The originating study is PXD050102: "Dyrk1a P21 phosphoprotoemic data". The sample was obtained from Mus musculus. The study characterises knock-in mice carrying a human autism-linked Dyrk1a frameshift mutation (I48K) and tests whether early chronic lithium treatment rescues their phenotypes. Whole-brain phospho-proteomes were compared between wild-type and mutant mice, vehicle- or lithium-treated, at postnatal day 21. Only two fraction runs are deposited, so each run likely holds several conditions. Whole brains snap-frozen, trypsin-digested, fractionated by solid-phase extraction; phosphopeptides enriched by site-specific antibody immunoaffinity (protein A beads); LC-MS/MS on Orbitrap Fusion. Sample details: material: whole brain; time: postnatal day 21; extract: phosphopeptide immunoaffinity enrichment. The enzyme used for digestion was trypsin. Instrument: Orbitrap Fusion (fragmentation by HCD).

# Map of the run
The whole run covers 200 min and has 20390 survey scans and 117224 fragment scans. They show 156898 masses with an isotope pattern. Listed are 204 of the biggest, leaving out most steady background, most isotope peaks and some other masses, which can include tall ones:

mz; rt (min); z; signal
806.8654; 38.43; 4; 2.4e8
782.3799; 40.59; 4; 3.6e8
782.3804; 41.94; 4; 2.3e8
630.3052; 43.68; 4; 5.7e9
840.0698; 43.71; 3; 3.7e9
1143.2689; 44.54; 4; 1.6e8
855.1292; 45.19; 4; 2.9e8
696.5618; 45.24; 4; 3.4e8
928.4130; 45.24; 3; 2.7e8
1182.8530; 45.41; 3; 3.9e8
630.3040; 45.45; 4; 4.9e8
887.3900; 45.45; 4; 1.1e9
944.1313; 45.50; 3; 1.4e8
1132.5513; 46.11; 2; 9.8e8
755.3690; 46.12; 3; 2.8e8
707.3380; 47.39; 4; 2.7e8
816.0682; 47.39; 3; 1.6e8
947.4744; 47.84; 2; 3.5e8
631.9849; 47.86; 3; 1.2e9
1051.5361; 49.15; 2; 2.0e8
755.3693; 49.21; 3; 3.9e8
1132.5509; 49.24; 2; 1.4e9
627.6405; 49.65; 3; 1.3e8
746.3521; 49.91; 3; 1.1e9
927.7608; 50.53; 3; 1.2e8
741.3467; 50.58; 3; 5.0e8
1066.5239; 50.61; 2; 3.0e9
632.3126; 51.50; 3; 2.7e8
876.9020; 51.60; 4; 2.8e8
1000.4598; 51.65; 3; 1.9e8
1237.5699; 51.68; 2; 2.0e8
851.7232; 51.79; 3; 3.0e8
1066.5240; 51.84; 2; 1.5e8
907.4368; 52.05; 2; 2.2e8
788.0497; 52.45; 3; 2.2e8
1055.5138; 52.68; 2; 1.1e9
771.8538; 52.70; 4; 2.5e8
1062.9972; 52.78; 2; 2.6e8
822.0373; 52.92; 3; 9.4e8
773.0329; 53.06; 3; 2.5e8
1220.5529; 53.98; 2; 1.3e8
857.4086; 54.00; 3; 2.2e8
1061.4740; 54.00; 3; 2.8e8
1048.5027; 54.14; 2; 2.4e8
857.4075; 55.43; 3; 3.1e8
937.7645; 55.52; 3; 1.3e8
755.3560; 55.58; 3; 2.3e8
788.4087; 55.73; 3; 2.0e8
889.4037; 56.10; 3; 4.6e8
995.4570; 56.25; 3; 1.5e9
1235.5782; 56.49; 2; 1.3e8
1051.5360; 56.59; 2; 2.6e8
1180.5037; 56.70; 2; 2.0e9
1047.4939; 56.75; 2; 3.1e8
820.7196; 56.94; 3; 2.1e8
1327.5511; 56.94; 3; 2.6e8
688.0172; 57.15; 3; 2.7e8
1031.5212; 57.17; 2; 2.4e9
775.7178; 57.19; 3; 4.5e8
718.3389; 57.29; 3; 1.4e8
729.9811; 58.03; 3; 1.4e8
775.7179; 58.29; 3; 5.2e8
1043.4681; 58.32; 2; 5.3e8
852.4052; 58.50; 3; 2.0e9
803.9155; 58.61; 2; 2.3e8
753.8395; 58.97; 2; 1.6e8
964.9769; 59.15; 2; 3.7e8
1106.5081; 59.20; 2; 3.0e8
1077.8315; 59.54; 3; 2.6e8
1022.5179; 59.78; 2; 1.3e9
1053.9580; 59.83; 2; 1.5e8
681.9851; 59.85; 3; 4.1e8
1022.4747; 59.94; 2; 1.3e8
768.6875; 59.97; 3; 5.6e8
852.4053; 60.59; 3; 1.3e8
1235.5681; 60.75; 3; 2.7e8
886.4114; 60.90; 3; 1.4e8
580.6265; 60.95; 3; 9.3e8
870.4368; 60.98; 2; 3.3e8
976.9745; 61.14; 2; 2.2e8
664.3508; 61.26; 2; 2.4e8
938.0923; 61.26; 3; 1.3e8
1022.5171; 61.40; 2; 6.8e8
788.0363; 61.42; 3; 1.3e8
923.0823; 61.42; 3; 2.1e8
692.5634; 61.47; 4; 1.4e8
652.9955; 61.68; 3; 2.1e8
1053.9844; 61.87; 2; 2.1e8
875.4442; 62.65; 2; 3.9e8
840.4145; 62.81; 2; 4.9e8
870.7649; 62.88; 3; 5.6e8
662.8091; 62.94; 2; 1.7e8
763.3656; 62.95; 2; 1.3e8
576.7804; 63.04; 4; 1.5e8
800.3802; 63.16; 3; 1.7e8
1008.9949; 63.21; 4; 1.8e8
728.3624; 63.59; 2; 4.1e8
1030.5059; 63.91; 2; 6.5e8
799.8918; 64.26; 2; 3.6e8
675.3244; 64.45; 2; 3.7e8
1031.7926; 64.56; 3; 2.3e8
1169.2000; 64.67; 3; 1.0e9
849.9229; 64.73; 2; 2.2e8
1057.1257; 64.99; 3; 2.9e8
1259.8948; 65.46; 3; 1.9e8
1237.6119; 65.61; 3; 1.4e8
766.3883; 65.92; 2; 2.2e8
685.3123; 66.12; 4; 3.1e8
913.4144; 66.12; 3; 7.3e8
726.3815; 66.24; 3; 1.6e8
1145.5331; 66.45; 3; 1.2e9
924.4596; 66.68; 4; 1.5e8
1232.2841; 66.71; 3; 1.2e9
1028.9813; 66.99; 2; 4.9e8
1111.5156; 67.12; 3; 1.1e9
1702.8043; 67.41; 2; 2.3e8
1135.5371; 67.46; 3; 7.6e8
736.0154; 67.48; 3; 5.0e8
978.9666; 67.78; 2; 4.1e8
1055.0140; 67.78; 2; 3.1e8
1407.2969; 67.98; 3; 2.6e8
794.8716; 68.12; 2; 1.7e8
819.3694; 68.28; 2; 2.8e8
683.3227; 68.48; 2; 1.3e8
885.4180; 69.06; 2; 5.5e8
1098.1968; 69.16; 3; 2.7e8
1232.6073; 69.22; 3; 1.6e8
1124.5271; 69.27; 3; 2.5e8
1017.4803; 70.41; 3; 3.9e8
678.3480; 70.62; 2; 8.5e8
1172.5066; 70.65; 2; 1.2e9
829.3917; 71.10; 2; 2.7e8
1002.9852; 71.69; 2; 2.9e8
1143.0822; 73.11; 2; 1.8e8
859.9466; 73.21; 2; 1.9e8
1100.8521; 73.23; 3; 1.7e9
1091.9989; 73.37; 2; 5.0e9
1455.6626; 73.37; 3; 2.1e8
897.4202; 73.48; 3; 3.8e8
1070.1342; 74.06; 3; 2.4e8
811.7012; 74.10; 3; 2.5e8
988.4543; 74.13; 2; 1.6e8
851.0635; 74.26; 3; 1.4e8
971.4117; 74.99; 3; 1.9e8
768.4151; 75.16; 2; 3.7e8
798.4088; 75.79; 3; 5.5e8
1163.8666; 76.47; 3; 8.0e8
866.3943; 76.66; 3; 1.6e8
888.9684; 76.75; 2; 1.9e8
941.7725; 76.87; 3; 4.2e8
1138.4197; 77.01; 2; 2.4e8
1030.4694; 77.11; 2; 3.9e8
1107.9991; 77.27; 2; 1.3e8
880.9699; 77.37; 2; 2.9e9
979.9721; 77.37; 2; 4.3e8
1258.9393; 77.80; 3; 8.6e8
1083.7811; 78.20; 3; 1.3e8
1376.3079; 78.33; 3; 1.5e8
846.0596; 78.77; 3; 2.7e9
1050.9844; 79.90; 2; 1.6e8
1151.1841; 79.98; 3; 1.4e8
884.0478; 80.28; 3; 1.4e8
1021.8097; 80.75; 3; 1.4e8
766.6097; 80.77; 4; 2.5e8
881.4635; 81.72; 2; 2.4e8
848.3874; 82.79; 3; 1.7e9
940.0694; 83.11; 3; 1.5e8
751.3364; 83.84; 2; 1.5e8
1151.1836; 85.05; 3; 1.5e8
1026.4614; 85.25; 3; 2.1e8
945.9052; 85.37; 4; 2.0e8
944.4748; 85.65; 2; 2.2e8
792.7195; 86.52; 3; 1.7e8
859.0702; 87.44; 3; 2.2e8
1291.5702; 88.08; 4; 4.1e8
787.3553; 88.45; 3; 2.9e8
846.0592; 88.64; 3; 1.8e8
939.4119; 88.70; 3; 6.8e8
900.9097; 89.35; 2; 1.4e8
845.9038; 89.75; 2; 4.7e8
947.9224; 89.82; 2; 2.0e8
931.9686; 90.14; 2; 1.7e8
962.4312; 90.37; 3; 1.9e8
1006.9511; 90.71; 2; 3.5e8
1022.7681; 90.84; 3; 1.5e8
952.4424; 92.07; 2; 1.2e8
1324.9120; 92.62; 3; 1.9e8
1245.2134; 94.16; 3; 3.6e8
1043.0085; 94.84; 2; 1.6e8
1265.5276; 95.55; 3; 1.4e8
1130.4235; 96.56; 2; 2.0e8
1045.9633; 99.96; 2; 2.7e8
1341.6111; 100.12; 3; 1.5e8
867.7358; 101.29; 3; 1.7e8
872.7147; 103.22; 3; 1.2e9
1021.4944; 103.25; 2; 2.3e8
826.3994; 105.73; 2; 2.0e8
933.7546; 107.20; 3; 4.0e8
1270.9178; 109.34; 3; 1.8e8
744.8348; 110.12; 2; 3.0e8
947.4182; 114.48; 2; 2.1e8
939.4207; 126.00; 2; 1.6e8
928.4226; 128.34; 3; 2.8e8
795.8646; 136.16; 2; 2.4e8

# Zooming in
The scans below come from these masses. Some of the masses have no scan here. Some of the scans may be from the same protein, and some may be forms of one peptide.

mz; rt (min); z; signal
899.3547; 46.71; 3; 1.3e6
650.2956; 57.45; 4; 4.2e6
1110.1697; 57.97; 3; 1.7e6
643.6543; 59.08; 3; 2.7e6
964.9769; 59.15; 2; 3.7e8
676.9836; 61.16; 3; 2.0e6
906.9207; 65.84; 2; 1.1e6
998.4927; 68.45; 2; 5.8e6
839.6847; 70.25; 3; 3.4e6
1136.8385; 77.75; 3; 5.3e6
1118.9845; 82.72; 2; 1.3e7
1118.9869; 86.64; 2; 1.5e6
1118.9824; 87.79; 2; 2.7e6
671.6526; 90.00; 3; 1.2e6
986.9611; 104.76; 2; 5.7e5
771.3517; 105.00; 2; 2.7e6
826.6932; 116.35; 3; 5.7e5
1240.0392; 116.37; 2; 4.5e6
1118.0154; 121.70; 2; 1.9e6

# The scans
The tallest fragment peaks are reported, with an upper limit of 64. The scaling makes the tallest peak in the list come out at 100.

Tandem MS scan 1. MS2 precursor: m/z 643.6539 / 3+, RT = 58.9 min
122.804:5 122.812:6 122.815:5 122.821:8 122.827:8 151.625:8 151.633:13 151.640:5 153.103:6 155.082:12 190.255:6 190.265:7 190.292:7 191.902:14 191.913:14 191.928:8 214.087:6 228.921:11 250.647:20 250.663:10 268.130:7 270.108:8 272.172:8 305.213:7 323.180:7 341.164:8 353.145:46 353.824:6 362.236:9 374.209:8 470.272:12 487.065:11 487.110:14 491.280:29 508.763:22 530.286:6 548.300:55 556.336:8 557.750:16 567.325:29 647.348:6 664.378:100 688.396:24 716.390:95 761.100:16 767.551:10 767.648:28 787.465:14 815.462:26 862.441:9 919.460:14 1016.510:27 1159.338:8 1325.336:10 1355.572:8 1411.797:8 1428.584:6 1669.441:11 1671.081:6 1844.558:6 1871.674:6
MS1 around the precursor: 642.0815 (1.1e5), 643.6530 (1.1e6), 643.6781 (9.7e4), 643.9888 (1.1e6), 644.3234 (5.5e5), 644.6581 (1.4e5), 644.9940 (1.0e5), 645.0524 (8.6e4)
Rank 1: (+304.21)-GEGPAVPGDT(+79.97)PPPTPR
Probability: 99%
Runners-up: none close
Annotation: 155.082 -> internal GP, 270.108 -> internal PGD, 272.172 -> y2, 305.213 -> whole tag, 362.236 -> b1, 374.209 -> y7-H3PO4²⁺, 470.272 -> y4, 491.280 -> b2, 508.763 -> y10-H3PO4²⁺, 530.286 -> b3-H2O, 548.300 -> b3, 557.750 -> y10²⁺, 567.325 -> y5, 647.348 -> y6-NH3, 664.378 -> y6, 688.396 -> a5, 716.390 -> b5, 787.465 -> a6, 815.462 -> b6, 862.441 -> y8-H3PO4, 919.460 -> y9-H3PO4, 1016.510 -> y10-H3PO4

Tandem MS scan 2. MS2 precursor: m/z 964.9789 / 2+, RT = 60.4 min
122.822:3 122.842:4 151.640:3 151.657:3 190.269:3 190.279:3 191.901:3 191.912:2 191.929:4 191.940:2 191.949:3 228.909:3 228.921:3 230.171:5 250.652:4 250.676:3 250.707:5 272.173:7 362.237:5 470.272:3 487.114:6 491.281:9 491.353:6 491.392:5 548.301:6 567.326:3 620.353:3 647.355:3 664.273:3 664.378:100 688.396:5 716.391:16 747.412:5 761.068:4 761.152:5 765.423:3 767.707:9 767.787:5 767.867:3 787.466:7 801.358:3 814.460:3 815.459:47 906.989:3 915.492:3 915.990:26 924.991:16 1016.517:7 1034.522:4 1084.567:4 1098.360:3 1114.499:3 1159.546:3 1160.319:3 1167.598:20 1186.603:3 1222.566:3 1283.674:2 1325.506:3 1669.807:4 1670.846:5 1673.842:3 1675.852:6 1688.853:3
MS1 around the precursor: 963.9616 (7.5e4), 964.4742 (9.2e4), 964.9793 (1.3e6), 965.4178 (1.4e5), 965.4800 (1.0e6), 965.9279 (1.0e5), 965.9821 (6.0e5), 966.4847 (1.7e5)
Same neutral mass as scan 1, at another charge. Shared peaks include scan 1's b2, b3, b5, b6, y2, y4, y5 and y6.
Rank 1: (+304.21)-GEGPAVPGDT(+79.97)PPPTPR
Probability: 99%
Runners-up: none close
Annotation: 272.173 -> y2, 362.237 -> b1, 470.272 -> y4, 491.281 -> b2, 548.301 -> b3, 567.326 -> y5, 647.355 -> y6-NH3, 664.378 -> y6, 688.396 -> a5, 716.391 -> b5, 747.412 -> y7-H3PO4, 787.466 -> a6, 815.459 -> b6, 915.990 -> prec-H3PO4²⁺, 1016.517 -> y10-H3PO4, 1084.567 -> b9, 1114.499 -> y10, 1167.598 -> b10-H3PO4, 1283.674 -> y13-H3PO4

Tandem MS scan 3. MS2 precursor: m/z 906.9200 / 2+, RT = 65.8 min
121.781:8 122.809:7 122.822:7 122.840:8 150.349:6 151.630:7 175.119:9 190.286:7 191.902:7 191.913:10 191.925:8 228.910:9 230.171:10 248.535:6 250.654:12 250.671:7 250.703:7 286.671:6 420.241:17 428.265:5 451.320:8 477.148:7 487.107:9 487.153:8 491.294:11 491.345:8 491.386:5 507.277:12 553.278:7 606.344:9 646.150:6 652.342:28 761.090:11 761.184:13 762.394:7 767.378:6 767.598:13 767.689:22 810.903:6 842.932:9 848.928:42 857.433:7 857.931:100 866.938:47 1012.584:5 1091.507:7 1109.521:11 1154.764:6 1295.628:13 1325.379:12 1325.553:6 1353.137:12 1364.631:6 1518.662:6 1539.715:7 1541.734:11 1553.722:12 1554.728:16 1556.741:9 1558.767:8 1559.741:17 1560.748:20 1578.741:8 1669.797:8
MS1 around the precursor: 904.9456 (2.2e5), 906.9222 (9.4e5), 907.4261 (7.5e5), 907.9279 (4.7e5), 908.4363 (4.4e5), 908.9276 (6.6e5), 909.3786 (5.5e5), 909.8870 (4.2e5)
Rank 1: (+304.21)-DSVS(+79.97)SVSDVSQYR
Probability: 40%
Runners-up: (+304.21)-DSVSS(+79.97)VSDVSQYR (prob. 35%); (+304.21)-DSVSSVS(+79.97)DVSQYR (prob. 20%)
Same sequence; the site is what is uncertain.
Annotation under the best match: 175.119 -> y1, 420.241 -> b1, 507.277 -> b2, 553.278 -> y4, 606.344 -> b3, 652.342 -> y5, 762.394 -> b5-H3PO4, 767.378 -> y6, 857.931 -> prec-H3PO4²⁺, 1109.521 -> y10-H3PO4, 1295.628 -> y12-H3PO4

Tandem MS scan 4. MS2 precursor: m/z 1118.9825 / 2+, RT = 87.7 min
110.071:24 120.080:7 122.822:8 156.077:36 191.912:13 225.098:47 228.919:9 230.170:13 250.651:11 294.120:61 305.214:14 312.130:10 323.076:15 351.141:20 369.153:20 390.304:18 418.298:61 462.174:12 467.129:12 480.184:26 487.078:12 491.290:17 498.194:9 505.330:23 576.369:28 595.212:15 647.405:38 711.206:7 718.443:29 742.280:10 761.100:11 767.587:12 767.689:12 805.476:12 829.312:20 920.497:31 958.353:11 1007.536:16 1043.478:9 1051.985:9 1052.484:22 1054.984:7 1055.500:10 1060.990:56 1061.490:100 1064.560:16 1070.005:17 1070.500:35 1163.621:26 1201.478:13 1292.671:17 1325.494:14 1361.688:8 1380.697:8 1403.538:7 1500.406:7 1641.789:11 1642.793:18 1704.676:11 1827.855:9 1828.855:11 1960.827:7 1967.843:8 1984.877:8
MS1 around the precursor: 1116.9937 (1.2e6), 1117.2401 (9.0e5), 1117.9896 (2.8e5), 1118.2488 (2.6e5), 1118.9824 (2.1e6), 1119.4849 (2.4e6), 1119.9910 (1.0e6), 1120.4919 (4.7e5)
Rank 1: (+304.21)-ISAAASDSGVESFDEGSS(+79.97)H
Probability: 98%
Runners-up: none close
Annotation: 110.071 -> immonium H, 120.080 -> immonium F, 156.077 -> y1, 225.098 -> y2-H3PO4, 305.214 -> whole tag, 312.130 -> y3-H3PO4, 323.076 -> y2, 369.153 -> y4-H3PO4, 390.304 -> a1, 418.298 -> b1, 467.129 -> y4, 498.194 -> y5-H3PO4, 505.330 -> b2, 576.369 -> b3, 647.405 -> b4, 711.206 -> y6, 718.443 -> b5, 805.476 -> b6, 920.497 -> b7, 1007.536 -> b8, 1064.560 -> b9, 1070.005 -> prec-H3PO4²⁺, 1070.500 -> prec-H3PO4²⁺ M+1, 1163.621 -> b10, 1292.671 -> b11, 1361.688 -> b12-H2O, 1641.789 -> b14, 1642.793 -> b14 M+1, 1827.855 -> b16, 1828.855 -> b16 M+1

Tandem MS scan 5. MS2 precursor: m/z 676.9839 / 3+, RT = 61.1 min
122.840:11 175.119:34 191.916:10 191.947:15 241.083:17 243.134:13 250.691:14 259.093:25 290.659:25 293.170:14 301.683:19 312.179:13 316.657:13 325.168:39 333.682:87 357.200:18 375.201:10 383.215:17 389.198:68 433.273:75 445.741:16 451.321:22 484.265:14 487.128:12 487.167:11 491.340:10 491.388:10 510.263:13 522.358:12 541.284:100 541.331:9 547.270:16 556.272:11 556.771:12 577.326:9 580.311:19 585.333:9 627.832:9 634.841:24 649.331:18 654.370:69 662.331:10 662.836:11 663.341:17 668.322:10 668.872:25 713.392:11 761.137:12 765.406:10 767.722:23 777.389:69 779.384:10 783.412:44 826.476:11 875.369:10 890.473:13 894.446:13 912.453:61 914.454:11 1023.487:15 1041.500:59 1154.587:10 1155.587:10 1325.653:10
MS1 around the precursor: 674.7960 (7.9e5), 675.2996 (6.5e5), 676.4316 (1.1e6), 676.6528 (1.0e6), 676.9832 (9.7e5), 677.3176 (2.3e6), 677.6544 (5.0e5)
Rank 1: (+304.21)-QM(+15.99)S(+79.97)QLEEELGTAHR
Probability: 99%
Runners-up: none close
Annotation: 175.119 -> y1, 241.083 -> internal EE-H2O, 243.134 -> internal LE, 259.093 -> internal EE, 312.179 -> y2, 383.215 -> y3, 433.273 -> b1, 484.265 -> y4, 541.284 -> y5, 580.311 -> b2, 649.331 -> b3-H3PO4, 654.370 -> y6, 765.406 -> y7-H2O, 777.389 -> b4-H3PO4, 783.412 -> y7, 875.369 -> b4, 890.473 -> b5-H3PO4, 894.446 -> y8-H2O, 912.453 -> y8, 1023.487 -> y9-H2O, 1041.500 -> y9, 1154.587 -> y10, 1155.587 -> y10 M+1

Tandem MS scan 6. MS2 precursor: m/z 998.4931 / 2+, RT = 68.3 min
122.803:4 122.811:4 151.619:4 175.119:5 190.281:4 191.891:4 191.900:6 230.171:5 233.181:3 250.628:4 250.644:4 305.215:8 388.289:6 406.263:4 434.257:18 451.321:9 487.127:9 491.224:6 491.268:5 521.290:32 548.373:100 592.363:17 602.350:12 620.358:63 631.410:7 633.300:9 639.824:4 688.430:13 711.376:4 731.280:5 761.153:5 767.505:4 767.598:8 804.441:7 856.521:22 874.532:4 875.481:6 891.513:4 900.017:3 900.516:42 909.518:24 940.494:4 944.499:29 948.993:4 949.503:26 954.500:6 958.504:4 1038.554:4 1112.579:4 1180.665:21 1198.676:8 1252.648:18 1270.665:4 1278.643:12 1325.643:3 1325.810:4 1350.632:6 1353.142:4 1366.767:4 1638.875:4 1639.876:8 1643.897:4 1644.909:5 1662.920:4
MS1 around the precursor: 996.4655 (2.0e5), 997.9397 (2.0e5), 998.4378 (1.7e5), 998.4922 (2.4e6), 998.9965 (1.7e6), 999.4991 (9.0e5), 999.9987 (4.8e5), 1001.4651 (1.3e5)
Rank 1: (+304.21)-ESVPSAS(+79.97)PAGT(+79.97)PK(+304.21)
Probability: 99%
Runners-up: none close
Annotation: 305.215 -> whole tag, 406.263 -> a1, 434.257 -> b1, 451.321 -> y1, 521.290 -> b2, 548.373 -> y2, 592.363 -> a3, 602.350 -> b3-H2O, 620.358 -> b3, 631.410 -> y3-H3PO4, 639.824 -> y10-H3PO4²⁺, 688.430 -> y4-H3PO4, 711.376 -> y3-H2O, 804.441 -> b5, 856.521 -> y6-H3PO4, 875.481 -> b6, 944.499 -> b7-H3PO4, 949.503 -> prec-H3PO4²⁺, 954.500 -> y6, 1278.643 -> y10-H3PO4, 1350.632 -> b11-H3PO4

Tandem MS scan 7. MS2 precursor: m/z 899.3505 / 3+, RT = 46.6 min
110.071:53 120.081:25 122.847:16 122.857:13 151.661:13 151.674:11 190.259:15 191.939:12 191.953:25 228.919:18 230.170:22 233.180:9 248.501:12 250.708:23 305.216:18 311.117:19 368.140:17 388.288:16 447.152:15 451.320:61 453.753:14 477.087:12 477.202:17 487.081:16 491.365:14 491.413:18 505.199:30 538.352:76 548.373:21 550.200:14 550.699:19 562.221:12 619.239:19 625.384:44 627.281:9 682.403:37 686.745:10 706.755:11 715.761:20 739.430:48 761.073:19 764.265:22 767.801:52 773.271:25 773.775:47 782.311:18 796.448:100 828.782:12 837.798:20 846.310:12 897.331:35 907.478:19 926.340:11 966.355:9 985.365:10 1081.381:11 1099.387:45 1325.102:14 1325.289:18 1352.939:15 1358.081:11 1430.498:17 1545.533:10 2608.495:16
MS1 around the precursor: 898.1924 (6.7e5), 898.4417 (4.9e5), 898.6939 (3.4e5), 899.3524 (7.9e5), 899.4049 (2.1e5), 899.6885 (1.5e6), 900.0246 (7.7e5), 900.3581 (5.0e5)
Rank 1: (+42.01)-MHGHGGYDSDFS(+79.97)DDEQGGGSSK(+304.21)
Probability: 99%
Runners-up: none close
Annotation: 110.071 -> immonium H, 120.081 -> immonium F, 305.216 -> whole tag, 311.117 -> b2, 368.140 -> b3, 451.320 -> y1, 453.753 -> y7-H2O²⁺, 477.202 -> a4, 505.199 -> b4, 538.352 -> y2, 550.200 -> b10²⁺, 550.699 -> b10²⁺ M+1, 562.221 -> b5, 619.239 -> b6, 625.384 -> y3, 682.403 -> y4, 715.761 -> b13-H3PO4²⁺, 739.430 -> y5, 773.271 -> b14-H3PO4²⁺, 782.311 -> b7, 796.448 -> y6, 837.798 -> b15-H3PO4²⁺, 897.331 -> b8, 907.478 -> y7-NH3, 966.355 -> b9-H2O, 1081.381 -> b10-H2O, 1099.387 -> b10, 1430.498 -> b13-H3PO4, 1545.533 -> b14-H3PO4

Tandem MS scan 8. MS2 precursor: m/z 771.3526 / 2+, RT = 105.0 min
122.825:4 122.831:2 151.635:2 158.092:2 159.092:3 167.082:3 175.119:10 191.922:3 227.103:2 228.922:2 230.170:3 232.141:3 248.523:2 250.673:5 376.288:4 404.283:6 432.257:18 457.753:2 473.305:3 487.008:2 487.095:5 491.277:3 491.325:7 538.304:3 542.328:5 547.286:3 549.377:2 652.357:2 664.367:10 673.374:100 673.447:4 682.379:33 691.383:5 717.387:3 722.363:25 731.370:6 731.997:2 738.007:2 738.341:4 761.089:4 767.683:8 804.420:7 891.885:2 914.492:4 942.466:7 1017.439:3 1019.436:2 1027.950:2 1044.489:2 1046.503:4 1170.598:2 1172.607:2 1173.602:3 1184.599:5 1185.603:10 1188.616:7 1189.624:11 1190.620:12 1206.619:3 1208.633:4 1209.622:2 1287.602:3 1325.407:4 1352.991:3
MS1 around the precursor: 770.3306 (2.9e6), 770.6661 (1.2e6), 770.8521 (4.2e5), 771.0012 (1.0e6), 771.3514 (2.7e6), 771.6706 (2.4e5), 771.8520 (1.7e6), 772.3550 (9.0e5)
Rank 1: (+304.21)-VS(+79.97)S(+79.97)SGLDSLGR
Probability: 95%
Runners-up: none close
Annotation: 158.092 -> y1-NH3, 175.119 -> y1, 232.141 -> y2, 376.288 -> a1, 404.283 -> b1, 432.257 -> y4, 473.305 -> b2-H3PO4, 547.286 -> y5, 717.387 -> y7, 722.363 -> prec-H3PO4²⁺, 804.420 -> y8

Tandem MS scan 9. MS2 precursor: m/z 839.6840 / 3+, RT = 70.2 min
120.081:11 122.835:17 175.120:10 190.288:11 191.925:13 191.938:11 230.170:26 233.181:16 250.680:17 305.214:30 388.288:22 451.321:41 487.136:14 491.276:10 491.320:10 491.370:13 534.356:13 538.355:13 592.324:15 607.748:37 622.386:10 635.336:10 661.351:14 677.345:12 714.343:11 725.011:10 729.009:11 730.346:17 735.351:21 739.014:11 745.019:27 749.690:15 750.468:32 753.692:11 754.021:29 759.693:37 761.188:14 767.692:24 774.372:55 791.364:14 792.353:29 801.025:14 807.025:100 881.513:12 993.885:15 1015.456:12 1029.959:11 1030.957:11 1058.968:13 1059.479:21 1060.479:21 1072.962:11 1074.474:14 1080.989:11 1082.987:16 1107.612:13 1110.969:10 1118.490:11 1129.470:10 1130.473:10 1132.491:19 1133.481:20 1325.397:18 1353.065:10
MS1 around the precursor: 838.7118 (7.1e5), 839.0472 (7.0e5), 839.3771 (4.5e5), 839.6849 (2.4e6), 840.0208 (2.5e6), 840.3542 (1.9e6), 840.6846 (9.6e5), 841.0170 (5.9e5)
Rank 1: no reliable match

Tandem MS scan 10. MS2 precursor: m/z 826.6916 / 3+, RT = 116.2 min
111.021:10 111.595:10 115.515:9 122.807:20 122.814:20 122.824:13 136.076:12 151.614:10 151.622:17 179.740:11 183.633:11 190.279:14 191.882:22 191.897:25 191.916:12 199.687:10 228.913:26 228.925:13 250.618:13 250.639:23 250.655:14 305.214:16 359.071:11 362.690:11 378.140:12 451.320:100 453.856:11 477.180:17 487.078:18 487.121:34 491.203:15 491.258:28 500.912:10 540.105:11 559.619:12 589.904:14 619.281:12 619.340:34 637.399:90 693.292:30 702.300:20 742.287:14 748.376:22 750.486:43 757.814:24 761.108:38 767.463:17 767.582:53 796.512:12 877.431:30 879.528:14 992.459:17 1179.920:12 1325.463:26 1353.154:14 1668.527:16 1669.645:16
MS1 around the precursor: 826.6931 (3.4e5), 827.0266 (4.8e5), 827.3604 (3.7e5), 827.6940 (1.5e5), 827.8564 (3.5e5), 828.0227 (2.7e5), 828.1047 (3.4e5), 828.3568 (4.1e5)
Rank 1: (+304.21)-NAEEEDS(+79.97)AS(+79.97)DSELWK(+304.21)
Probability: 40%
Runners-up: (+304.21)-NAEEEDS(+79.97)ASDS(+79.97)ELWK(+304.21) (prob. 30%); (+304.21)-NAEEEDSAS(+79.97)DS(+79.97)ELWK(+304.21) (prob. 25%)
Same sequence; the site is what is uncertain.
Annotation under the best match: 305.214 -> whole tag, 451.320 -> y1, 619.340 -> b3, 637.399 -> y2, 748.376 -> b4, 750.486 -> y3, 877.431 -> b5, 879.528 -> y4, 992.459 -> b6

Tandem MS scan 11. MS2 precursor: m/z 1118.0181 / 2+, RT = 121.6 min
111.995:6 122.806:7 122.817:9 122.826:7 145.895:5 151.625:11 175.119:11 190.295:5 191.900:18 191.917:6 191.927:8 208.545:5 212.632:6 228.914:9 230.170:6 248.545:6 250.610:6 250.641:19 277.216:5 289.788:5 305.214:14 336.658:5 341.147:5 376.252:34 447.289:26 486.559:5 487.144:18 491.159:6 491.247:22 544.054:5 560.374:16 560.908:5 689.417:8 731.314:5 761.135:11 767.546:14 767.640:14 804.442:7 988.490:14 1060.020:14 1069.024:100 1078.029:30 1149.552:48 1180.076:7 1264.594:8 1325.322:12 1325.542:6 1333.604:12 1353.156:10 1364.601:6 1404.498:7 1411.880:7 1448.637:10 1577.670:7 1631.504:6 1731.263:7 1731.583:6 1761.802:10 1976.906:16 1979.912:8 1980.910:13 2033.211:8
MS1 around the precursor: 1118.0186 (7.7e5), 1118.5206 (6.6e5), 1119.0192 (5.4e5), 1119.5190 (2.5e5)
Rank 1: (+304.21)-AALEDS(+79.97)N(+0.98)GSSELQEIMR
Probability: 80%
Runners-up: anything else (prob. 20%)
Annotation: 175.119 -> y1, 305.214 -> whole tag, 376.252 -> b1, 447.289 -> b2, 560.374 -> b3, 689.417 -> b4, 804.442 -> b5, 988.490 -> b7-H3PO4, 1069.024 -> prec-H3PO4²⁺, 1149.552 -> y10, 1264.594 -> y11, 1333.604 -> y12-H3PO4, 1448.637 -> y13-H3PO4, 1577.670 -> y14-H3PO4, 1761.802 -> y16-H3PO4

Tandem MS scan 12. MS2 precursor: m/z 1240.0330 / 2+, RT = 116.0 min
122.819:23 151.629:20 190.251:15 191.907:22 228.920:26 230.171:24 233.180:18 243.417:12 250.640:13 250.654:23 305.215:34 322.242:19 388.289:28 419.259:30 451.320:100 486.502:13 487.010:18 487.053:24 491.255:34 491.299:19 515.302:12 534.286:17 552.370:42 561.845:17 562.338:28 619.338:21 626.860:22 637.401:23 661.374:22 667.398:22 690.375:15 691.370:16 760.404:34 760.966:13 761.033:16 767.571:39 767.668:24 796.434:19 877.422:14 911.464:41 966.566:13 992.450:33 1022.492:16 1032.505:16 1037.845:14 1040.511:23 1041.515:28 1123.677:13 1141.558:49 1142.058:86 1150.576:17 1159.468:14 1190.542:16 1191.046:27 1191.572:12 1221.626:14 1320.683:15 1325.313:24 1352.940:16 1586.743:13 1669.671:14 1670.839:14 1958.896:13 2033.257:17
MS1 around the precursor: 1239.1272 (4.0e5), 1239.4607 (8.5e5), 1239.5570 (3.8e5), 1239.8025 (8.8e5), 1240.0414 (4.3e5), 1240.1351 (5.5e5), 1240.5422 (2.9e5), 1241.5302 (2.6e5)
Rank 1: (+304.21)-NAEEEDS(+79.97)AS(+79.97)DSELWK(+304.21) as its M+1 isotope
Probability: 90%
Runners-up: none close
Annotation: 305.215 -> whole tag, 419.259 -> b1, 451.320 -> y1, 619.338 -> b3, 637.401 -> y2, 877.422 -> b5, 966.566 -> y5, 992.450 -> b6, 1190.542 -> prec-H3PO4²⁺, 1191.046 -> prec-H3PO4²⁺ M+1

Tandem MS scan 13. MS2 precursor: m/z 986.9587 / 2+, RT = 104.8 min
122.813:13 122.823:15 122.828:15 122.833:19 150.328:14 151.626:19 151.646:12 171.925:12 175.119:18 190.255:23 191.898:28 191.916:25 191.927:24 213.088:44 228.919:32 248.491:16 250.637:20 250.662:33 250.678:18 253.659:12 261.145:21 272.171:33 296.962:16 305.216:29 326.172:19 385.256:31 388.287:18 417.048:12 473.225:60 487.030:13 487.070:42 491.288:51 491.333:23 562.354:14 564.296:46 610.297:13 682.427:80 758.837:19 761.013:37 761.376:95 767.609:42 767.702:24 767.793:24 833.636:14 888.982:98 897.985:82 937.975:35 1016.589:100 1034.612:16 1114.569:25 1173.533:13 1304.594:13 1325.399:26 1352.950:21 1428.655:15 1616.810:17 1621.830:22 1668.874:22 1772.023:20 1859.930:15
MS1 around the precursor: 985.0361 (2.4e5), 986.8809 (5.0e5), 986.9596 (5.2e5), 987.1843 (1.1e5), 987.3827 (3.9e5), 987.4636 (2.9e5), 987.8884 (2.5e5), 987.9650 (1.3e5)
Rank 1: (+304.21)-GSDGAS(+79.97)PPAS(+79.97)PSIIPR
Probability: 90%
Runners-up: none close
Annotation: 175.119 -> y1, 272.171 -> y2, 305.216 -> whole tag, 385.256 -> y3, 564.296 -> b3, 682.427 -> y6, 761.376 -> b6-H3PO4, 937.975 -> prec-H3PO4²⁺, 1016.589 -> y10-H3PO4, 1114.569 -> y10

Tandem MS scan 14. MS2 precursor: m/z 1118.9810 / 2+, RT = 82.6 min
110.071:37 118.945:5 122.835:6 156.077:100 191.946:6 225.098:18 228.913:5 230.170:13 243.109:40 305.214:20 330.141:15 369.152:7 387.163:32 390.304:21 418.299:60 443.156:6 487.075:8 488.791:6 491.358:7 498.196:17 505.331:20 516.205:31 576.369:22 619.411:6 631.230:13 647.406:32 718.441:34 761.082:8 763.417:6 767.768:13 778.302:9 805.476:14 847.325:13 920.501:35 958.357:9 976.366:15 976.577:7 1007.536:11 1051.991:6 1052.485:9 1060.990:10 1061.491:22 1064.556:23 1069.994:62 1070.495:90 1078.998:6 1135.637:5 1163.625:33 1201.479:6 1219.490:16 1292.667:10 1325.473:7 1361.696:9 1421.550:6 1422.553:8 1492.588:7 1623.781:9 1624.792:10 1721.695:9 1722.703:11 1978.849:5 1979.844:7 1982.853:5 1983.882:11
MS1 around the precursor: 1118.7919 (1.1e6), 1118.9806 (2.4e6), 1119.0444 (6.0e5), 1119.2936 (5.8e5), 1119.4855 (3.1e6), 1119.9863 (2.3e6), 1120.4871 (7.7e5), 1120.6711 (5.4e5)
Same precursor as scan 4, but 5 min earlier. A modification may sit on another residue here, which would move the fragments between the two sites. The peaks in common include that scan's b5, b6, b7, b8, b9, b10, b11 and y1.
Rank 1: (+304.21)-ISAAASDSGVES(+79.97)FDEGSSH
Probability: 99%
Runners-up: none close
Annotation: 110.071 -> immonium H, 156.077 -> y1, 225.098 -> y2-H2O, 243.109 -> y2, 305.214 -> whole tag, 330.141 -> y3, 369.152 -> y4-H2O, 387.163 -> y4, 390.304 -> a1, 418.299 -> b1, 498.196 -> y5-H2O, 505.331 -> b2, 516.205 -> y5, 576.369 -> b3, 619.411 -> a4, 631.230 -> y6, 647.406 -> b4, 718.441 -> b5, 778.302 -> y7, 805.476 -> b6, 847.325 -> y8-H3PO4, 920.501 -> b7, 976.366 -> y9-H3PO4, 1007.536 -> b8, 1064.556 -> b9, 1069.994 -> prec-H3PO4²⁺, 1070.495 -> prec-H3PO4²⁺ M+1, 1163.625 -> b10, 1219.490 -> y12-H3PO4, 1292.667 -> b11, 1361.696 -> b12-H3PO4, 1421.550 -> y14-H3PO4, 1422.553 -> y14-H3PO4 M+1, 1492.588 -> y15-H3PO4, 1623.781 -> b14-H3PO4, 1624.792 -> b14-H3PO4 M+1, 1721.695 -> y18-H3PO4, 1722.703 -> y18-H3PO4 M+1

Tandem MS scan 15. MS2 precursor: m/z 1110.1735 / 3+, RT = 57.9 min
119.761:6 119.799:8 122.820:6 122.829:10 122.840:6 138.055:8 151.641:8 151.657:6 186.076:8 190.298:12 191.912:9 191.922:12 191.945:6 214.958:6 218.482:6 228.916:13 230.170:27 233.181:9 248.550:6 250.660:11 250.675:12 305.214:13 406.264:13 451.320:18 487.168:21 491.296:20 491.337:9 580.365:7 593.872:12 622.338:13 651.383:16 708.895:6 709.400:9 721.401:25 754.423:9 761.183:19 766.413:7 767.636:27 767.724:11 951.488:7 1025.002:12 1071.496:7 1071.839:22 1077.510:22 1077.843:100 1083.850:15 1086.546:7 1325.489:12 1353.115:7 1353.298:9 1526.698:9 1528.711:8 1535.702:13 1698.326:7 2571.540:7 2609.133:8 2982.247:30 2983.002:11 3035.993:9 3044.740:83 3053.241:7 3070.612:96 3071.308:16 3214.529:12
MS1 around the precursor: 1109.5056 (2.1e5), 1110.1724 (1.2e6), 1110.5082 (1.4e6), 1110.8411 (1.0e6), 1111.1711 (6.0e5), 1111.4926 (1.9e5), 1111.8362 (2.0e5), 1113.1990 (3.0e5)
Rank 1: (+304.21)-TSEVYS(+79.97)DDEEEEDDDK(+304.21)SSEK(+304.21)
Probability: 50%
Runners-up: (+304.21)-TSEVY(+79.97)SDDEEEEDDDK(+304.21)SSEK(+304.21) (prob. 45%)
Same sequence; the site is what is uncertain.
Annotation under the best match: 305.214 -> whole tag, 406.264 -> b1, 451.320 -> y1, 580.365 -> y2, 593.872 -> y5²⁺, 622.338 -> b3, 651.383 -> y6²⁺, 708.895 -> y7²⁺, 709.400 -> y7²⁺ M+1, 721.401 -> b4, 754.423 -> y4, 766.413 -> y8²⁺, 1077.510 -> prec-H3PO4³⁺

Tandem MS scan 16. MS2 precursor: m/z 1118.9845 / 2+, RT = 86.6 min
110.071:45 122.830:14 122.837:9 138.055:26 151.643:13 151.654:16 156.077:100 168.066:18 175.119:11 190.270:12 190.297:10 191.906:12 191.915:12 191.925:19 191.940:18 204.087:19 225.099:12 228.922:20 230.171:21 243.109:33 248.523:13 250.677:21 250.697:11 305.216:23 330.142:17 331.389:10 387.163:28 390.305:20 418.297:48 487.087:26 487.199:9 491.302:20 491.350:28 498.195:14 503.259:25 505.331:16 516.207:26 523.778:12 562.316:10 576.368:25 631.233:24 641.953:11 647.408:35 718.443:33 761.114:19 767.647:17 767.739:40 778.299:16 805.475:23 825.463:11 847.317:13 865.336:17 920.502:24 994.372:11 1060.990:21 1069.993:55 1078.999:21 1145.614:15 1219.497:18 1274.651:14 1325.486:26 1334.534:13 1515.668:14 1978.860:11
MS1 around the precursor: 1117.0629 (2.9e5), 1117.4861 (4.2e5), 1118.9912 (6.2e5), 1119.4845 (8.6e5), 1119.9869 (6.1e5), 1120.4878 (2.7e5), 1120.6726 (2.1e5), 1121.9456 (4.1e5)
The same precursor as scan 4. A modification may sit on another residue here, which would move the fragments between the two sites. Recurring here: that scan's b1, b2, b3, b4, b5, b6, b7 and y1.
Rank 1: (+304.21)-ISAAASDS(+79.97)GVESFDEGSSH
Probability: 99%
Runners-up: none close
Annotation: 110.071 -> immonium H, 156.077 -> y1, 225.099 -> y2-H2O, 243.109 -> y2, 305.216 -> whole tag, 330.142 -> y3, 387.163 -> y4, 390.305 -> a1, 418.297 -> b1, 498.195 -> y5-H2O, 505.331 -> b2, 516.207 -> y5, 576.368 -> b3, 631.233 -> y6, 647.408 -> b4, 718.443 -> b5, 778.299 -> y7, 805.475 -> b6, 847.317 -> y8-H2O, 865.336 -> y8, 920.502 -> b7, 994.372 -> y9, 1069.993 -> prec-H3PO4²⁺, 1145.614 -> b10-H3PO4, 1219.497 -> y12-H3PO4, 1274.651 -> b11-H3PO4

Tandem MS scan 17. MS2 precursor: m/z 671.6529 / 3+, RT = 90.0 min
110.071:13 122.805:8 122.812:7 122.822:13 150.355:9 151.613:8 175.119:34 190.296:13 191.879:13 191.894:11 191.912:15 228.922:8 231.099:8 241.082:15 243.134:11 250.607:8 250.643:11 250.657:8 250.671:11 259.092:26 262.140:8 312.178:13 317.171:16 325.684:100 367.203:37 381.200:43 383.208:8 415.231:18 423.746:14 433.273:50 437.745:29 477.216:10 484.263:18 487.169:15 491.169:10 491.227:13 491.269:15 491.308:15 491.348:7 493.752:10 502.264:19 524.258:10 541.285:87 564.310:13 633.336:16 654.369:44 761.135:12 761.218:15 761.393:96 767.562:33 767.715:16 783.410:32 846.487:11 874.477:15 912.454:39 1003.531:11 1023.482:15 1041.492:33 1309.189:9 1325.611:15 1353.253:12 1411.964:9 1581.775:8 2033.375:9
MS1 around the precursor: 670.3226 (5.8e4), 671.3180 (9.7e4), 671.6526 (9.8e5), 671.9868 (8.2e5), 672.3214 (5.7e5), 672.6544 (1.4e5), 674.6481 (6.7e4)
Relative to scan 5, the neutral mass is about 15.99 Da lighter. Shared peaks include scan 5's y1, y2, y4, y5, y6, y7, y8 and y9. Moved by the same mass: scan 5's b2 to 564.310.
Rank 1: (+304.21)-QMS(+79.97)QLEEELGTAHR
Probability: 99%
Runners-up: none close
Annotation: 110.071 -> immonium H, 175.119 -> y1, 231.099 -> internal EE-CO, 241.082 -> internal EE-H2O, 243.134 -> internal LE, 259.092 -> internal EE, 262.140 -> y5-H2O²⁺, 312.178 -> y2, 433.273 -> b1, 484.263 -> y4, 524.258 -> y5-NH3, 541.285 -> y5, 564.310 -> b2, 633.336 -> b3-H3PO4, 654.369 -> y6, 761.393 -> b4-H3PO4, 783.410 -> y7, 874.477 -> b5-H3PO4, 912.454 -> y8, 1023.482 -> y9-H2O, 1041.492 -> y9

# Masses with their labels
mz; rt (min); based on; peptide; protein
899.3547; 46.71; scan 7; (+42.01)-MHGHGGYDSDFS(+79.97)DDEQGGGSSK(+304.21); Fra10ac1
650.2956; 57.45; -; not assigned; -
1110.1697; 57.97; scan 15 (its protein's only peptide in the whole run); (+304.21)-TSEVYS(+79.97)DDEEEEDDDK(+304.21)SSEK(+304.21) (site uncertain); Rtf1 (rests on one peptide)
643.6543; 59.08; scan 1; (+304.21)-GEGPAVPGDT(+79.97)PPPTPR; Ppfia3
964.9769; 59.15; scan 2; (+304.21)-GEGPAVPGDT(+79.97)PPPTPR; Ppfia3
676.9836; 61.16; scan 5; (+304.21)-QM(+15.99)S(+79.97)QLEEELGTAHR; Ppfia3
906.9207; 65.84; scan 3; (+304.21)-DSVS(+79.97)SVSDVSQYR (site uncertain); Eps8
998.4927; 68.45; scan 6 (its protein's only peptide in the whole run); (+304.21)-ESVPSAS(+79.97)PAGT(+79.97)PK(+304.21); Vps13d (rests on one peptide)
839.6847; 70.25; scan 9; not assigned; -
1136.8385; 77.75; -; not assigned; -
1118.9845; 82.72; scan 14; (+304.21)-ISAAASDSGVES(+79.97)FDEGSSH; Eps8
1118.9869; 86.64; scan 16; (+304.21)-ISAAASDS(+79.97)GVESFDEGSSH; Eps8
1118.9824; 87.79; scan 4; (+304.21)-ISAAASDSGVESFDEGSS(+79.97)H; Eps8
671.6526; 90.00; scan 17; (+304.21)-QMS(+79.97)QLEEELGTAHR; Ppfia3
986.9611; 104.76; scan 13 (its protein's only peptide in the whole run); (+304.21)-GSDGAS(+79.97)PPAS(+79.97)PSIIPR; Map3k10 (rests on one peptide)
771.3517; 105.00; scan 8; (+304.21)-VS(+79.97)S(+79.97)SGLDSLGR; Ppfia3
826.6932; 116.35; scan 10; (+304.21)-NAEEEDS(+79.97)AS(+79.97)DSELWK(+304.21) (site uncertain); Fra10ac1
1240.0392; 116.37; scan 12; (+304.21)-NAEEEDS(+79.97)AS(+79.97)DSELWK(+304.21) as its M+1 isotope; Fra10ac1
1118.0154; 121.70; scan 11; (+304.21)-AALEDS(+79.97)N(+0.98)GSSELQEIMR (uncertain); Eps8, if the peptide is right

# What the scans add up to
- Scans 1, 2, 5, 8 and 17: 3 peptides of Liprin-alpha-3 (Ppfia3, P60469). These scans cover residues 262-275, 638-648 and 705-720 of its 1194 residues.
- Scans 3, 4, 14 and 16: 2 peptides of Epidermal growth factor receptor kinase substrate 8 (Eps8, Q08509). These scans cover residues 54-66 and 803-821 of its 821 residues. Scan 11 may belong here too.
- Scans 7, 10 and 12: 2 peptides of Protein FRA10AC1 homolog (Fra10ac1, Q8BP78). These scans cover residues 1-22 and 277-291 of its 315 residues.